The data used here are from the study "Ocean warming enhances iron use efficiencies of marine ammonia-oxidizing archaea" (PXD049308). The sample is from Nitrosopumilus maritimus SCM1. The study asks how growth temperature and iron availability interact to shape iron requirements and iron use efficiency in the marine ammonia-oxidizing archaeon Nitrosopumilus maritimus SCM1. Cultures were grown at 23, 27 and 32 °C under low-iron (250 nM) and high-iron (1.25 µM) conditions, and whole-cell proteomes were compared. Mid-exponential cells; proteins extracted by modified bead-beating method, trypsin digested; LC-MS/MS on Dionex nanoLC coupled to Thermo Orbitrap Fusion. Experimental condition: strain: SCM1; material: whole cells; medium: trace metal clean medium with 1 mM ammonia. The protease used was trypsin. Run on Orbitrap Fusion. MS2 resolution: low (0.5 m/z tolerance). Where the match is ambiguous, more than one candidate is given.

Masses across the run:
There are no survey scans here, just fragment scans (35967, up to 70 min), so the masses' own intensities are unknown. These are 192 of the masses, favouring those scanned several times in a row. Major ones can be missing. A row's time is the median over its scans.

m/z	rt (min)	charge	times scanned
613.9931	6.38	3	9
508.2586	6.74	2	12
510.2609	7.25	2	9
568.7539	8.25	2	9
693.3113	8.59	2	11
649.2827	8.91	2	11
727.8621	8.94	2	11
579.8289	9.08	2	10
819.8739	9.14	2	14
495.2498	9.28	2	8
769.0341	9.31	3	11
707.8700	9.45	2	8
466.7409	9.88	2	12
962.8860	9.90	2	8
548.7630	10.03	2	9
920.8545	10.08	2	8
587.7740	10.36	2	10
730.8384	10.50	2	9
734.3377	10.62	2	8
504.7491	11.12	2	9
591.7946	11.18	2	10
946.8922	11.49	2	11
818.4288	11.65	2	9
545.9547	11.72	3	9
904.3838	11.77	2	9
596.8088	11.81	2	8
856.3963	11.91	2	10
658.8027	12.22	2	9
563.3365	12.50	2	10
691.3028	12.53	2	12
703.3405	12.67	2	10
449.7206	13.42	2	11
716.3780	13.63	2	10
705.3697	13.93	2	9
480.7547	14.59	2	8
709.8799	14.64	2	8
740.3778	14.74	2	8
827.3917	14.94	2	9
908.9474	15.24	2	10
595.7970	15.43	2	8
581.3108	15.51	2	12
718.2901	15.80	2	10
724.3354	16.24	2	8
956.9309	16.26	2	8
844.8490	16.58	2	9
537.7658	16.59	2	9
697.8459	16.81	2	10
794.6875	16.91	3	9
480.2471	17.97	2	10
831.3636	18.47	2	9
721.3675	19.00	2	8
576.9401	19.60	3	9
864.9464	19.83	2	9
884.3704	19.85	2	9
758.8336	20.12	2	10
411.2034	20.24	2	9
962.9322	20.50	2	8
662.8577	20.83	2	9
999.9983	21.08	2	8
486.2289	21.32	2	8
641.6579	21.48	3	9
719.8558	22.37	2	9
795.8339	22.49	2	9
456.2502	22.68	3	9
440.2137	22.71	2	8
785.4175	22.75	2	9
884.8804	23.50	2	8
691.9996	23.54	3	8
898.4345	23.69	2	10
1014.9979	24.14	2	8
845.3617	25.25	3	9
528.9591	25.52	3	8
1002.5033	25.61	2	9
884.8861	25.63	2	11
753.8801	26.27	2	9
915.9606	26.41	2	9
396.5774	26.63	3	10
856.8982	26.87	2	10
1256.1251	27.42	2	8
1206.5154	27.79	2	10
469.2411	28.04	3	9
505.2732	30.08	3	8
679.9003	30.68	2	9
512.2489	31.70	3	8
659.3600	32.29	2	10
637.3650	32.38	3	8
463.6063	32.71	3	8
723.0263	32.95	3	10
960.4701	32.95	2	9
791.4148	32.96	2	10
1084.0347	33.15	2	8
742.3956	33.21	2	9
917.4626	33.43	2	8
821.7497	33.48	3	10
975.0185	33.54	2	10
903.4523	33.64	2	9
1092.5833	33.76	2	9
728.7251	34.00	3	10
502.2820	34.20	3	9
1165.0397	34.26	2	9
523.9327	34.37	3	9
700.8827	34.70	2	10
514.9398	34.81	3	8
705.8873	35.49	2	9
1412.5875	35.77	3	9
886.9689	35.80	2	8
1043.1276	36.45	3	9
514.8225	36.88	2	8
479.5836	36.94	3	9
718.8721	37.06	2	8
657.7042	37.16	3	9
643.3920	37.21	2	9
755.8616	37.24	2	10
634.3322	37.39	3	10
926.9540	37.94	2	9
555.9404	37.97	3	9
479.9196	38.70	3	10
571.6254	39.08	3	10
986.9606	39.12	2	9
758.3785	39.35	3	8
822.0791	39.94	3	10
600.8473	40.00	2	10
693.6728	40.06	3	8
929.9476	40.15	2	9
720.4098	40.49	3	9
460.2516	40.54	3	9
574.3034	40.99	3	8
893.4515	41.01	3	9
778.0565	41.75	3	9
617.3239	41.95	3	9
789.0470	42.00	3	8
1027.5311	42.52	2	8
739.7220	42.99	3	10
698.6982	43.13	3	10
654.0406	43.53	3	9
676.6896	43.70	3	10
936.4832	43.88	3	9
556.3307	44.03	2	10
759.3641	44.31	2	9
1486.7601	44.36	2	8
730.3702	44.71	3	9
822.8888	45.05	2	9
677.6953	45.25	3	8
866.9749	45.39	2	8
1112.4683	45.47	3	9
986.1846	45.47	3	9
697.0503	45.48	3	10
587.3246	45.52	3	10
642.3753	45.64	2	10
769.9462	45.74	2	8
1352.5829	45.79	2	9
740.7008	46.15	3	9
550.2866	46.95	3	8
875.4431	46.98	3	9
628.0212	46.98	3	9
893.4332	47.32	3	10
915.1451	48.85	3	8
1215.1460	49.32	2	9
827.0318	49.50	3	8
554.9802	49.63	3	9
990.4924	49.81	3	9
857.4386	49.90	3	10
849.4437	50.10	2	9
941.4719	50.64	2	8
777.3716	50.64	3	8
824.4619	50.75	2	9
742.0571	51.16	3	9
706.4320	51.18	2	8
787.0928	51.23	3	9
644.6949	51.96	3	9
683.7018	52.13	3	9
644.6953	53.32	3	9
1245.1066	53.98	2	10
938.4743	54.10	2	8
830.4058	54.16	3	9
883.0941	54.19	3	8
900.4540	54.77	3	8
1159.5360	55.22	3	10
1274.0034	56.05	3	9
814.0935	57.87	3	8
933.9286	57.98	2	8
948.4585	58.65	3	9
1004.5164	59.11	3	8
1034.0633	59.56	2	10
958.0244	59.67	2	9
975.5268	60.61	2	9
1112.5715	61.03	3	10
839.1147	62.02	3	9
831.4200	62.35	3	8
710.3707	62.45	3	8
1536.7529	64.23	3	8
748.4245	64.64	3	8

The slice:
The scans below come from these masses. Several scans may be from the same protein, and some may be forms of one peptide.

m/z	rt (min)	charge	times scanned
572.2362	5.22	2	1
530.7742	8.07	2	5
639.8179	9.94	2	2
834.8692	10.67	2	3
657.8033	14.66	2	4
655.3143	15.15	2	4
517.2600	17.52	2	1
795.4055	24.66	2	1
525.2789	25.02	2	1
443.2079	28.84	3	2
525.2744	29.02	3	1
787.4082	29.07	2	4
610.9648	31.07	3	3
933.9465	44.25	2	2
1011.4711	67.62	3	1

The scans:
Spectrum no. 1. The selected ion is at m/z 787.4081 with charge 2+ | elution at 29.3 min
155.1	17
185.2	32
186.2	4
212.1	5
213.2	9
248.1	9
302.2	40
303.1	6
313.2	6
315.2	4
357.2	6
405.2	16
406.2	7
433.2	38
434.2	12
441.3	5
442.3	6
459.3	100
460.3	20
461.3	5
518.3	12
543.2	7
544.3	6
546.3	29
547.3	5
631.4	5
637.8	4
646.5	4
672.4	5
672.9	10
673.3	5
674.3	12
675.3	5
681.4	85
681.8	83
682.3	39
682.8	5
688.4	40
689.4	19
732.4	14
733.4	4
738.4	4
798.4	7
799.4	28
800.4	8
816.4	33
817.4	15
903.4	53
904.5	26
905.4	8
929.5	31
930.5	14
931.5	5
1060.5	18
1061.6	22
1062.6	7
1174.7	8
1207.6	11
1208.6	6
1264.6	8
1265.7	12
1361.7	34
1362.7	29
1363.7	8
Interpreted peaks: 248.1 y_2 +TK; 459.3 y_4 +PN; 631.4 y_6 +GD; 688.4 y_7 +G; 816.4 y_8 +Q; 929.5 y_9 +I; 1060.5 y_10 +M; 1207.6 y_11 +F; 1264.6 y_12 +G; 1361.7 y_13 +P; 681.4 y_13++; 213.2 b_2 +VI; 441.3 y_4-H2O; 442.3 y_4-NH3; 798.4 y_8-H2O; 799.4 y_8-NH3; 672.4 y_13-H2O++; 185.2 a_2; 460.3 y_4 13C; 689.4 y_7 13C; 800.4 y_8-NH3 13C; 817.4 y_8 13C; 930.5 y_9 13C; 1208.6 y_11 13C; 1362.7 y_13 13C
First choice: VIPGFMIQGGDPNTK
Conf.: high, 99%
Lower-ranked matches: nothing close
Protein: peptidylprolyl isomerase (Nmar_1740, A9A2V9)

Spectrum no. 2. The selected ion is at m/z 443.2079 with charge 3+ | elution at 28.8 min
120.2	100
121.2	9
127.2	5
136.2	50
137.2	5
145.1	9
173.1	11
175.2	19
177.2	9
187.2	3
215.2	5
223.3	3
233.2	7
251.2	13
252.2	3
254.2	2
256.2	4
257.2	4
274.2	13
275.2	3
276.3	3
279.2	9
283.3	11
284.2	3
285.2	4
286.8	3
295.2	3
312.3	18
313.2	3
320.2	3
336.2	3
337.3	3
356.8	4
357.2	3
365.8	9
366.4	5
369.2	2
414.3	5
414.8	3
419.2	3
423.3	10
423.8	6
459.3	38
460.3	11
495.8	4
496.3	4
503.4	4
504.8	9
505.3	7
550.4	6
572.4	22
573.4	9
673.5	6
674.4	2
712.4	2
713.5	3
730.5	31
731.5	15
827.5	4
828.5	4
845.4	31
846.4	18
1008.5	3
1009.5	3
Interpreted peaks: 175.2 y_1 +R; 312.3 y_2 +H; 459.3 y_3 +F; 572.4 y_4 +L; 286.8 y_4++; 673.5 y_5 +T; 730.5 y_6 +G; 365.8 y_6++; 845.4 y_7 +D; 423.3 y_7++; 1008.5 y_8 +Y; 504.8 y_8++; 173.1 b_2 +DG; 320.2 b_3 +F; 295.2 y_2-NH3; 712.4 y_6-H2O; 713.5 y_6-NH3; 827.5 y_7-H2O; 828.5 y_7-NH3; 145.1 a_2; 120.2 Imm-F; 136.2 Imm-Y; 460.3 y_3 13C; 573.4 y_4 13C; 674.4 y_5 13C; 731.5 y_6 13C; 846.4 y_7 13C
First choice: DGFYDGTLFHR
Conf.: high, 99%
Lower-ranked matches: nothing close
Protein: peptidylprolyl isomerase (Nmar_1740, A9A2V9)

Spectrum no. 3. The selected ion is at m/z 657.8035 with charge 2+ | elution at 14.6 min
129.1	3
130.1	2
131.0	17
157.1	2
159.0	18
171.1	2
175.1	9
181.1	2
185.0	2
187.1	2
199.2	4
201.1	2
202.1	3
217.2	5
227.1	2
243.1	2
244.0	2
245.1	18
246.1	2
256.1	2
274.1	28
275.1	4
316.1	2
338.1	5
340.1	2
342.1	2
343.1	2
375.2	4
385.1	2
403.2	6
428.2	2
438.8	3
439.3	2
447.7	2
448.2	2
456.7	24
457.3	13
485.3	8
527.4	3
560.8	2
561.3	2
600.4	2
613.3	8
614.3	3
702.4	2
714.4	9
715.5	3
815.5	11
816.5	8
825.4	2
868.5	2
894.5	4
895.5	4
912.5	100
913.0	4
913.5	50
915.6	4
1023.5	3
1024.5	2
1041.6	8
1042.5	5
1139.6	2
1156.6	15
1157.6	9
Interpreted peaks: 175.1 y_1 +R; 338.1 y_2 +Y; 485.3 y_3 +F; 613.3 y_4 +Q; 714.4 y_5 +T; 815.5 y_6 +T; 912.5 y_7 +P; 456.7 y_7++; 1041.6 y_8 +E; 1156.6 y_9 +D; 159.0 b_2 +SA; 274.1 b_3 +D; 403.2 b_4 +E; 157.1 y_1-H2O; 894.5 y_7-H2O; 895.5 y_7-NH3; 447.7 y_7-H2O++; 1023.5 y_8-H2O; 256.1 b_3-H2O; 385.1 b_4-H2O; 131.0 a_2; 375.2 a_4; 715.5 y_5 13C; 1042.5 y_8 13C; 1157.6 y_9 13C
First choice: SADEPTTQFYR
Conf.: high, 99%
Lower-ranked matches: nothing close
Protein: Transcription termination factor Tfs (Nmar_1756, A9A2X5)

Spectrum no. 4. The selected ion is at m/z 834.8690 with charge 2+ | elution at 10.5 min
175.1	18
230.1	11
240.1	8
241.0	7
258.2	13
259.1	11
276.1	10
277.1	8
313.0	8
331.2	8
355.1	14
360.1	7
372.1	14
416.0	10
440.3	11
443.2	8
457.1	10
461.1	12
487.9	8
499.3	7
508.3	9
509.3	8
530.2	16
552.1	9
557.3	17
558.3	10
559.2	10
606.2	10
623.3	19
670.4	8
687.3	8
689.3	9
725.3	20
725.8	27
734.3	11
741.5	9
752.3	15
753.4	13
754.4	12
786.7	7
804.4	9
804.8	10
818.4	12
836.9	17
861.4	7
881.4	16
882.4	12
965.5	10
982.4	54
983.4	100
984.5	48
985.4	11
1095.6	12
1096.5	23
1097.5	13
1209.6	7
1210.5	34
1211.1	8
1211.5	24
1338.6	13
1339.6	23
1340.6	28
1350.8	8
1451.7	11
Interpreted peaks: 276.1 y_2 +EK; 508.3 y_4 +TM; 623.3 y_5 +D; 752.3 y_6 +E; 881.4 y_7 +E; 982.4 y_8 +T; 1095.6 y_9 +I; 1209.6 y_10 +N; 1338.6 y_11 +E; 331.2 b_3 +TTQ; 687.3 b_6 +ENI; 258.2 y_2-H2O; 606.2 y_5-NH3; 443.2 b_4-NH3; 557.3 b_5-NH3; 670.4 b_6-NH3; 175.1 a_2; 734.3 y_6-H2O or y_12++
First choice: TTQENITEEDTMEK
Conf.: high, 99%
Lower-ranked matches: nothing close
Protein: Uncharacterized protein (Nmar_0830, A9A5L5)

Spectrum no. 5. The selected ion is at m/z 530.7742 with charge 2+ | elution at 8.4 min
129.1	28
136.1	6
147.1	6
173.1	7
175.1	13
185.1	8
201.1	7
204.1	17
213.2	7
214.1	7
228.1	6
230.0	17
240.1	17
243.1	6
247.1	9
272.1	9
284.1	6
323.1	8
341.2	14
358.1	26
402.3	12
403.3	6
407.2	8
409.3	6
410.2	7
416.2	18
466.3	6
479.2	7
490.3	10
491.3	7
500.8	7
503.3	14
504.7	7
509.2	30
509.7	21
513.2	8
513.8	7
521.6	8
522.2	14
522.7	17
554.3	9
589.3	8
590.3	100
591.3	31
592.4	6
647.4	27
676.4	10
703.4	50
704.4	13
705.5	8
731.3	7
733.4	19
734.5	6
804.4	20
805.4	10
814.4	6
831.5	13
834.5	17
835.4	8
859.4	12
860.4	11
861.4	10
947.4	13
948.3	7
Interpreted peaks: 175.1 y_1 +R; 402.3 y_3 +LN; 503.3 y_4 +T; 590.3 y_5 +S; 703.4 y_6 +I; 831.5 y_7 +Q; 416.2 y_7++; 230.0 b_2 +DN; 358.1 b_3 +Q; 272.1 y_2-NH3; 814.4 y_7-NH3; 213.2 b_2-NH3; 341.2 b_3-NH3; 521.6 parent-H2O++; 591.3 y_5 13C; 704.4 y_6 13C
First choice: DNQISTLNR
Conf.: high, 99%
Lower-ranked matches: nothing close
Protein: Glycerol-1-phosphate dehydrogenase [NAD(P)+] (egsA, A9A2U8)

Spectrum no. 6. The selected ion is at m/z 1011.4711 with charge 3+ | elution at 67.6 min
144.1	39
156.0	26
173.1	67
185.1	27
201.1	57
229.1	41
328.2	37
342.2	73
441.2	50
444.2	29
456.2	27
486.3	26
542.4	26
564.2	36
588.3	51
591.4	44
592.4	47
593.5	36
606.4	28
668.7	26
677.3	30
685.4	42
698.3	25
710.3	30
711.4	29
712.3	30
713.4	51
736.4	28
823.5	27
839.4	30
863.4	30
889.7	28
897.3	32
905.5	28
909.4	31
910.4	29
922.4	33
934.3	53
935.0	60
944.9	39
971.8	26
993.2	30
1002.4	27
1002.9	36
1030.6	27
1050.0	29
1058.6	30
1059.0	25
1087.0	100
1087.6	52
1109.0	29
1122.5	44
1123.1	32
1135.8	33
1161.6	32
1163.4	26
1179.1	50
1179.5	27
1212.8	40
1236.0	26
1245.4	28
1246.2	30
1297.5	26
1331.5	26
Interpreted peaks: 1297.5 y_12; 1109.0 y_20++; 201.1 b_2 +TV; 897.3 b_16++; 542.4 b_5-H2O; 173.1 a_2; 944.9 y_25+++ or b_17-H2O++
First choice: TVETEEQEESILAFEGNEGEESHPTIK
Conf.: low, 60%
Lower-ranked matches: other (low, 40%)
Protein: Transcription termination factor Tfs (Nmar_1756, A9A2X5), if the peptide is right

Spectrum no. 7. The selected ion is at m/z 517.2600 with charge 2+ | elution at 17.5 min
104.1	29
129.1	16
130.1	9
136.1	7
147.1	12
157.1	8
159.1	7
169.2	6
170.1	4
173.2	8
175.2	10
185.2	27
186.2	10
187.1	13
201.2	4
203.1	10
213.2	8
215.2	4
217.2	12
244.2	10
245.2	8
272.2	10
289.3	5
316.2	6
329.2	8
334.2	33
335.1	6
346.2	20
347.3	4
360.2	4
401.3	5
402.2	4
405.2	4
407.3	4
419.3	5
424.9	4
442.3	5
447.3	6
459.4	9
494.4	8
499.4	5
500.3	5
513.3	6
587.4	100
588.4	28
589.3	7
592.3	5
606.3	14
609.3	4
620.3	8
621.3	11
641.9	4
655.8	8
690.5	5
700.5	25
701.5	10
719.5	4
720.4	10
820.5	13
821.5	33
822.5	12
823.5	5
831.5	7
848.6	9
Interpreted peaks: 289.3 y_3 +GGR; 346.2 y_4 +G; 459.4 y_5 +I; 587.4 y_7 +AG; 700.5 y_8 +I; 831.5 y_9 +M; 203.1 b_2 +SD; 334.2 b_3 +M; 447.3 b_4 +I; 157.1 y_1-H2O; 215.2 y_2-NH3; 272.2 y_3-NH3; 329.2 y_4-NH3; 442.3 y_5-NH3; 499.4 y_6-NH3; 185.2 b_2-H2O; 316.2 b_3-H2O; 419.3 a_4; 175.2 y_1 or a_2; 104.1 Imm-M; 588.4 y_7 13C; 701.5 y_8 13C
First choice: SDMIAGIGGGR
Conf.: high, 99%
Lower-ranked matches: nothing close
Protein: Glycerol-1-phosphate dehydrogenase [NAD(P)+] (egsA, A9A2U8)

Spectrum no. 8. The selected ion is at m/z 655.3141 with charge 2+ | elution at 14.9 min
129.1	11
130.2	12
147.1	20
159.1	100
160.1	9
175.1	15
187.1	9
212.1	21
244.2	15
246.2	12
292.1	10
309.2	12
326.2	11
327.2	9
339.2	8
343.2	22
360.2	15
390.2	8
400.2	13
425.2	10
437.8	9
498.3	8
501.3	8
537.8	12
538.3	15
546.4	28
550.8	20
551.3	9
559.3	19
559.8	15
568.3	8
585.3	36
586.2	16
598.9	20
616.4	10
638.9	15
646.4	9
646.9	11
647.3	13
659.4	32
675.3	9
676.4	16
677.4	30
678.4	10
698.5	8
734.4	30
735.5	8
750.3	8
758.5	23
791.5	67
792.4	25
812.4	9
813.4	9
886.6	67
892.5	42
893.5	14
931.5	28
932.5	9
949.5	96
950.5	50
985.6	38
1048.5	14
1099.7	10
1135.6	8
Interpreted peaks: 246.2 y_2 +VK; 360.2 y_3 +N; 677.4 y_6 +PGY; 339.2 y_6++; 734.4 y_7 +G; 791.5 y_8 +G; 892.5 y_9 +T; 949.5 y_10 +G; 1135.6 y_11 +W; 568.3 y_11++; 175.1 b_2 +SS; 129.1 y_1-H2O; 130.2 y_1-NH3; 931.5 y_10-H2O; 343.2 b_3-H2O; 400.2 b_4-H2O; 501.3 b_5-H2O; 390.2 a_4; 147.1 a_2 or y_1; 646.4 parent-H2O++; 159.1 Imm-W; 678.4 y_6 13C; 735.5 y_7 13C; 792.4 y_8 13C; 893.5 y_9 13C
First choice: SSWGTGGPGYNVK
Conf.: high, 99%
Lower-ranked matches: nothing close
Protein: peptidylprolyl isomerase (Nmar_1740, A9A2V9)

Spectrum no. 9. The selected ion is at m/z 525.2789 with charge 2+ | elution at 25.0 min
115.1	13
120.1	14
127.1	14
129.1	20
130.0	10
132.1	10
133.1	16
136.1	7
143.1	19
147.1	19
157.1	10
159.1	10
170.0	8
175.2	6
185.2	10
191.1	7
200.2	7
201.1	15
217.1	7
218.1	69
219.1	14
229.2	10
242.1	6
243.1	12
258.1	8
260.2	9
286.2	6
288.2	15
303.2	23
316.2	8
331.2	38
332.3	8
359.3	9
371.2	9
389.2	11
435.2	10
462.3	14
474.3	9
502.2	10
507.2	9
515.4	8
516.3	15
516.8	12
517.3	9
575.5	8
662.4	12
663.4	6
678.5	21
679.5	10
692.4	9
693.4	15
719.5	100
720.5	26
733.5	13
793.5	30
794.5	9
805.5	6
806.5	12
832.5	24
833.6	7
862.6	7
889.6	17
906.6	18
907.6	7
Interpreted peaks: 147.1 y_1 +K; 462.3 y_4 +MIA; 575.5 y_5 +I; 288.2 y_5++; 662.4 y_6 +S; 719.5 y_7 +G; 832.5 y_8 +I; 889.6 y_9 +G; 129.1 y_1-H2O; 133.1 a_1; 303.2 a_3; 201.1 y_2-NH3 or b_2-NH3; 218.1 b_2 or y_2; 331.2 b_3 or y_3; 516.3 parent-H2O++; 663.4 y_6 13C; 720.5 y_7 13C; 833.6 y_8 13C
First choice: C[+57.0215]GIGSIMIAK
Conf.: high, 99%
Lower-ranked matches: nothing close
Protein: Glycerol-1-phosphate dehydrogenase [NAD(P)+] (egsA, A9A2U8)

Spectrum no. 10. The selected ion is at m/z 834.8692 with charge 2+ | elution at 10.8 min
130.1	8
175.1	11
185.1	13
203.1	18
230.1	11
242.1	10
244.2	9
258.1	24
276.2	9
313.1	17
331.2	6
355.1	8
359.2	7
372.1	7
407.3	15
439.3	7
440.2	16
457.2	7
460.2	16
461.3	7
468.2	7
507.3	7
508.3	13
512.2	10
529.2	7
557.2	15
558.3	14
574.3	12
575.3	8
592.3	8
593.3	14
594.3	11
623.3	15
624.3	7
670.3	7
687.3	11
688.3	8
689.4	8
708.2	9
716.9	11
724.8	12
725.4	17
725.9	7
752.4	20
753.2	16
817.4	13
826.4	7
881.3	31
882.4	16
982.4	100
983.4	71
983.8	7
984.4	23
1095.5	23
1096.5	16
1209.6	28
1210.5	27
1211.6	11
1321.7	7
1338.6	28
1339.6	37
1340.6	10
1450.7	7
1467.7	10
Same precursor as scan 4 and at about the same time. Recurring here: that scan's y_4, y_5, y_6, y_7, y_8, y_9, y_10 and y_11.
Interpreted peaks: 276.2 y_2 +EK; 407.3 y_3 +M; 508.3 y_4 +T; 623.3 y_5 +D; 752.4 y_6 +E; 881.3 y_7 +E; 982.4 y_8 +T; 1095.5 y_9 +I; 1209.6 y_10 +N; 1338.6 y_11 +E; 203.1 b_2 +TT; 331.2 b_3 +Q; 460.2 b_4 +E; 574.3 b_5 +N; 687.3 b_6 +I; 130.1 y_1-NH3; 258.1 y_2-H2O; 1321.7 y_11-NH3; 724.8 y_12-H2O++; 185.1 b_2-H2O; 313.1 b_3-H2O; 557.2 b_5-NH3; 670.3 b_6-NH3; 175.1 a_2; 461.3 b_4 13C; 624.3 y_5 13C; 882.4 y_7 13C; 983.4 y_8 13C; 1096.5 y_9 13C
First choice: TTQENITEEDTMEK
Conf.: high, 99%
Lower-ranked matches: nothing close
Protein: Uncharacterized protein (Nmar_0830, A9A5L5)

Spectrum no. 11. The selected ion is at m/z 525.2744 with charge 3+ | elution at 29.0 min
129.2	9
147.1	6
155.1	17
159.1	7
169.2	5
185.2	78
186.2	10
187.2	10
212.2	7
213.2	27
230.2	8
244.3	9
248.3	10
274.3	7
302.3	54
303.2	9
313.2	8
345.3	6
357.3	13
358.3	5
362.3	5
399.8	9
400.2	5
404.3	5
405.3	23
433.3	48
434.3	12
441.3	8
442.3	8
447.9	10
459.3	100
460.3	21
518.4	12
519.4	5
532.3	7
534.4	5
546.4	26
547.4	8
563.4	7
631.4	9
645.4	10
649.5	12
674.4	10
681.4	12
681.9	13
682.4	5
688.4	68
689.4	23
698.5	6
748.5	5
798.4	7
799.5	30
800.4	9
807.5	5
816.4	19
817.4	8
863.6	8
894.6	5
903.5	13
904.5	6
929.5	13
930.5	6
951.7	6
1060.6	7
The same neutral mass as scan 1, in a different charge state and at about the same time. Recurring here: that scan's y_2, y_4, y_6, y_7, y_8, y_9, y_10 and y_13++.
Interpreted peaks: 147.1 y_1 +K; 248.3 y_2 +T; 362.3 y_3 +N; 459.3 y_4 +P; 631.4 y_6 +GD; 688.4 y_7 +G; 816.4 y_8 +Q; 929.5 y_9 +I; 1060.6 y_10 +M; 681.4 y_13++ +PGF; 213.2 b_2 +VI; 645.4 b_6; 129.2 y_1-H2O; 441.3 y_4-H2O; 798.4 y_8-H2O; 799.5 y_8-NH3; 399.8 y_8-H2O++; 185.2 a_2; 460.3 y_4 13C; 689.4 y_7 13C; 800.4 y_8-NH3 13C; 817.4 y_8 13C; 930.5 y_9 13C
First choice: VIPGFMIQGGDPNTK
Conf.: high, 99%
Lower-ranked matches: nothing close
Protein: peptidylprolyl isomerase (Nmar_1740, A9A2V9)

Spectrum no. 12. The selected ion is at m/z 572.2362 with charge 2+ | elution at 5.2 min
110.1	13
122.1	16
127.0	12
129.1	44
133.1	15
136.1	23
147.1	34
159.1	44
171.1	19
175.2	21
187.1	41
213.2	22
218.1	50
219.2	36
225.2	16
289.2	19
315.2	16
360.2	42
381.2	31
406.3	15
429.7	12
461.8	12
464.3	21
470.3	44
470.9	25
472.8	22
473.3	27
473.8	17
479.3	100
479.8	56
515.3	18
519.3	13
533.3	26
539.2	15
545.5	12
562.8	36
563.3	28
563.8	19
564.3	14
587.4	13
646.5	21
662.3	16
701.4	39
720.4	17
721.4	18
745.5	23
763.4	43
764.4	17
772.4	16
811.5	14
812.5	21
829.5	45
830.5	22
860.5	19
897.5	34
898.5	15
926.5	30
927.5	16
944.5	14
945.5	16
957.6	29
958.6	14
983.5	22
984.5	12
Interpreted peaks: 147.1 y_1 +K; 533.3 y_5; 662.3 y_6 +E; 763.4 y_7 +T; 926.5 y_8 +Y; 983.5 y_9 +G; 218.1 b_2 +C[+57.0215]G; 381.2 b_3 +Y; 129.1 y_1-H2O; 133.1 a_1; 562.8 parent-H2O++; 136.1 Imm-Y; 764.4 y_7 13C; 927.5 y_8 13C; 984.5 y_9 13C
First choice: C[+57.0215]GYTEGAEEK
Conf.: high, 99%
Lower-ranked matches: nothing close
Protein: Transcription termination factor Tfs (Nmar_1756, A9A2X5)

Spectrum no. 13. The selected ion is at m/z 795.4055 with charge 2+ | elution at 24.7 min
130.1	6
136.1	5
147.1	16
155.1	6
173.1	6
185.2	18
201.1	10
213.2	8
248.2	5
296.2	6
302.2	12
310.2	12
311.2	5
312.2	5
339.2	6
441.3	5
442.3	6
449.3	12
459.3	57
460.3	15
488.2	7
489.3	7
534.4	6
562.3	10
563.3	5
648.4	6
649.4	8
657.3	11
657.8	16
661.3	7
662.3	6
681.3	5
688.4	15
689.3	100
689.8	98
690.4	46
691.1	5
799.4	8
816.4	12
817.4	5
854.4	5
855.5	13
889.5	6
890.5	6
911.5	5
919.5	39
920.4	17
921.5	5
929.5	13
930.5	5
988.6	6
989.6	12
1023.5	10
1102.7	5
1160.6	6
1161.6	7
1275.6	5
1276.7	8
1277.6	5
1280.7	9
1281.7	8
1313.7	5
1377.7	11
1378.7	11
Relative to scan 1, the neutral mass is about 15.99 Da heavier. Recurring here: scan 1's b_2, y_2, y_4, y_7, y_8 and y_9. Shifted by that mass, divided by the ion's charge: scan 1's y_12 to 1280.7, y_13 to 1377.7, y_13++ to 689.3.
Interpreted peaks: 147.1 y_1 +K; 248.2 y_2 +T; 459.3 y_4 +PN; 688.4 y_7 +GGD; 816.4 y_8 +Q; 929.5 y_9 +I; 1280.7 y_12 +GFM[+15.9949]; 1377.7 y_13 +P; 689.3 y_13++; 213.2 b_2 +VI; 310.2 b_3 +P; 661.3 b_6 +GFM[+15.9949]; 130.1 y_1-NH3; 441.3 y_4-H2O; 442.3 y_4-NH3; 799.4 y_8-NH3; 911.5 y_9-H2O; 185.2 a_2; 339.2 a_4; 988.6 a_10; 460.3 y_4 13C; 817.4 y_8 13C; 930.5 y_9 13C; 1281.7 y_12 13C; 1378.7 y_13 13C
First choice: VIPGFM[+15.9949]IQGGDPNTK
Conf.: high, 99%
Lower-ranked matches: nothing close
Protein: peptidylprolyl isomerase (Nmar_1740, A9A2V9)

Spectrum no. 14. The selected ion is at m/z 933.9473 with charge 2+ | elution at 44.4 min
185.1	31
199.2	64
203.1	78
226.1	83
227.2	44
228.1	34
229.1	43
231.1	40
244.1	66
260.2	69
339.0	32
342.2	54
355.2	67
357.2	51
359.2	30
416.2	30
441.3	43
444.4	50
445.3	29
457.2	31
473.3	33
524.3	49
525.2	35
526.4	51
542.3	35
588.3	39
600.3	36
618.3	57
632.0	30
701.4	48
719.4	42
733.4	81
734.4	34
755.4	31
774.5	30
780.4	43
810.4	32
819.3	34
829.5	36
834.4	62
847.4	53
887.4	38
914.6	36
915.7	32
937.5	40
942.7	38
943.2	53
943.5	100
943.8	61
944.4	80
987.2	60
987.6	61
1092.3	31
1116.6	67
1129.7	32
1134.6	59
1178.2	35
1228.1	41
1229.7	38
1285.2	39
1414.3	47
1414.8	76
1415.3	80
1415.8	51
Interpreted peaks: 203.1 y_2 +SP; 733.4 y_8; 834.4 y_9 +T; 355.2 b_3 +LLQ; 847.4 b_7; 1134.6 b_10 +GET; 416.2 y_5-H2O; 829.5 b_7-H2O; 1116.6 b_10-H2O; 199.2 a_2
First choice: LLQMFTLGETPSDGSSSP
Conf.: fairly high, 90%
Lower-ranked matches: nothing close
Protein: Uncharacterized protein (Nmar_0830, A9A5L5)

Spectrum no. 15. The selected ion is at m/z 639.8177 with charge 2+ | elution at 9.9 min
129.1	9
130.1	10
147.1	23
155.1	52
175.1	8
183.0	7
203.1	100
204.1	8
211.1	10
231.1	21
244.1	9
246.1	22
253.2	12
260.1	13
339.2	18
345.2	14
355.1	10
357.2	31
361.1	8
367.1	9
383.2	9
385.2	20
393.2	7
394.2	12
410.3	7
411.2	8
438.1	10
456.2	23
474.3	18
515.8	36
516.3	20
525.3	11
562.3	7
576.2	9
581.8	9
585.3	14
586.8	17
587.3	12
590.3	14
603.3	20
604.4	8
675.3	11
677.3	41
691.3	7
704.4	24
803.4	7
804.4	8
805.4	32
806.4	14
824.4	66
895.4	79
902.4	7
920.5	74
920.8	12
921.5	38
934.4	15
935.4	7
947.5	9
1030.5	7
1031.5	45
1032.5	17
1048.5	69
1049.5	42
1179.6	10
Interpreted peaks: 147.1 y_1 +K; 246.1 y_2 +V; 345.2 y_3 +V; 603.3 y_5 +EE; 704.4 y_6 +T; 805.4 y_7 +T; 920.5 y_8 +D; 1048.5 y_9 +Q; 1179.6 y_10 +M; 590.3 y_10++; 231.1 b_2 +VM; 934.4 b_8; 129.1 y_1-H2O; 130.1 y_1-NH3; 585.3 y_5-H2O; 902.4 y_8-H2O; 1030.5 y_9-H2O; 1031.5 y_9-NH3; 456.2 b_4-H2O; 203.1 a_2; 474.3 y_4 or b_4; 604.4 y_5 13C; 806.4 y_7 13C; 935.4 b_8 13C; 1032.5 y_9-NH3 13C; 1049.5 y_9 13C
First choice: VMQDTTEEVVK
Conf.: high, 99%
Lower-ranked matches: nothing close
Protein: Phasin family protein (Nmar_0992, A9A3F6)

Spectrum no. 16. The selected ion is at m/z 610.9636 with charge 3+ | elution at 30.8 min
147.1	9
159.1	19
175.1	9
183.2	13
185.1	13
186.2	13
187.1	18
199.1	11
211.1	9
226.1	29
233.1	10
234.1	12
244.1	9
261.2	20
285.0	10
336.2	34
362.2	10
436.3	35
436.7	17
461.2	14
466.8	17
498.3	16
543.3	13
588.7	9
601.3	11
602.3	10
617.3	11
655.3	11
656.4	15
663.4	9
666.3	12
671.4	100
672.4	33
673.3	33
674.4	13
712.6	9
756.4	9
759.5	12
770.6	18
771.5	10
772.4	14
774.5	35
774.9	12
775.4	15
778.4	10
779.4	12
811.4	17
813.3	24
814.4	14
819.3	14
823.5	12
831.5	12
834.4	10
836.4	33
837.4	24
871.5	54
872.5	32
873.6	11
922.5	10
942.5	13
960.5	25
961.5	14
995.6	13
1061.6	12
Interpreted peaks: 147.1 y_1 +K; 234.1 y_2 +S; 498.3 y_4 +TY; 774.5 y_6 +YI; 871.5 y_7 +P; 436.3 y_7++; 778.4 y_13++; 756.4 b_7; 813.3 b_8 +G; 960.5 b_9 +F; 942.5 b_9-H2O; 814.4 b_8 13C; 872.5 y_7 13C; 961.5 b_9 13C
First choice: MSGHTIEGFPYITYSK
Conf.: high, 99%
Lower-ranked matches: nothing close
Protein: Uncharacterized protein (Nmar_0830, A9A5L5)

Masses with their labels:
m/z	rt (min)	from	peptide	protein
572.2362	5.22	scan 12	C[+57.0215]GYTEGAEEK	Transcription termination factor Tfs (A9A2X5)
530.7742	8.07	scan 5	DNQISTLNR	egsA
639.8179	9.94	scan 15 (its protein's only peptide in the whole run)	VMQDTTEEVVK	Phasin family protein (A9A3F6) (rests on one peptide)
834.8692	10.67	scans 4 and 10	TTQENITEEDTMEK	Uncharacterized protein (A9A5L5)
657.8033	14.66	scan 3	SADEPTTQFYR	Transcription termination factor Tfs (A9A2X5)
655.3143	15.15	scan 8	SSWGTGGPGYNVK	peptidylprolyl isomerase (A9A2V9)
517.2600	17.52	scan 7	SDMIAGIGGGR	egsA
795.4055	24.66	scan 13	VIPGFM[+15.9949]IQGGDPNTK	peptidylprolyl isomerase (A9A2V9)
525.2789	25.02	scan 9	C[+57.0215]GIGSIMIAK	egsA
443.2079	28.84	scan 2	DGFYDGTLFHR	peptidylprolyl isomerase (A9A2V9)
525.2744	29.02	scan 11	VIPGFMIQGGDPNTK	peptidylprolyl isomerase (A9A2V9)
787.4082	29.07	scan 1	VIPGFMIQGGDPNTK	peptidylprolyl isomerase (A9A2V9)
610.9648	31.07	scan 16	MSGHTIEGFPYITYSK	Uncharacterized protein (A9A5L5)
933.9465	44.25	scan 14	LLQMFTLGETPSDGSSSP	Uncharacterized protein (A9A5L5)
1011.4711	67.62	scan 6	TVETEEQEESILAFEGNEGEESHPTIK (uncertain)	Transcription termination factor Tfs (A9A2X5), if the peptide is right

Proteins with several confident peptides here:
- Scans 1, 2, 8, 11 and 13: 3 peptides of peptidylprolyl isomerase (Nmar_1740, A9A2V9). These scans cover residues 35-60 and 65-77 of its 158 residues.
- Scans 3 and 12: 2 peptides of Transcription termination factor Tfs (Nmar_1756, A9A2X5). These scans cover residues 23-32 and 83-93 of its 105 residues. Scan 6 may belong here too.
- Scans 4, 10, 14 and 16: 3 peptides of Uncharacterized protein (Nmar_0830, A9A5L5). These scans cover residues 66-81, 108-121 and 226-243 of its 243 residues.
- Scans 5, 7 and 9: 3 peptides of Glycerol-1-phosphate dehydrogenase [NAD(P)+] (egsA, A9A2U8). These scans cover residues 76-84, 94-104 and 275-284 of its 354 residues.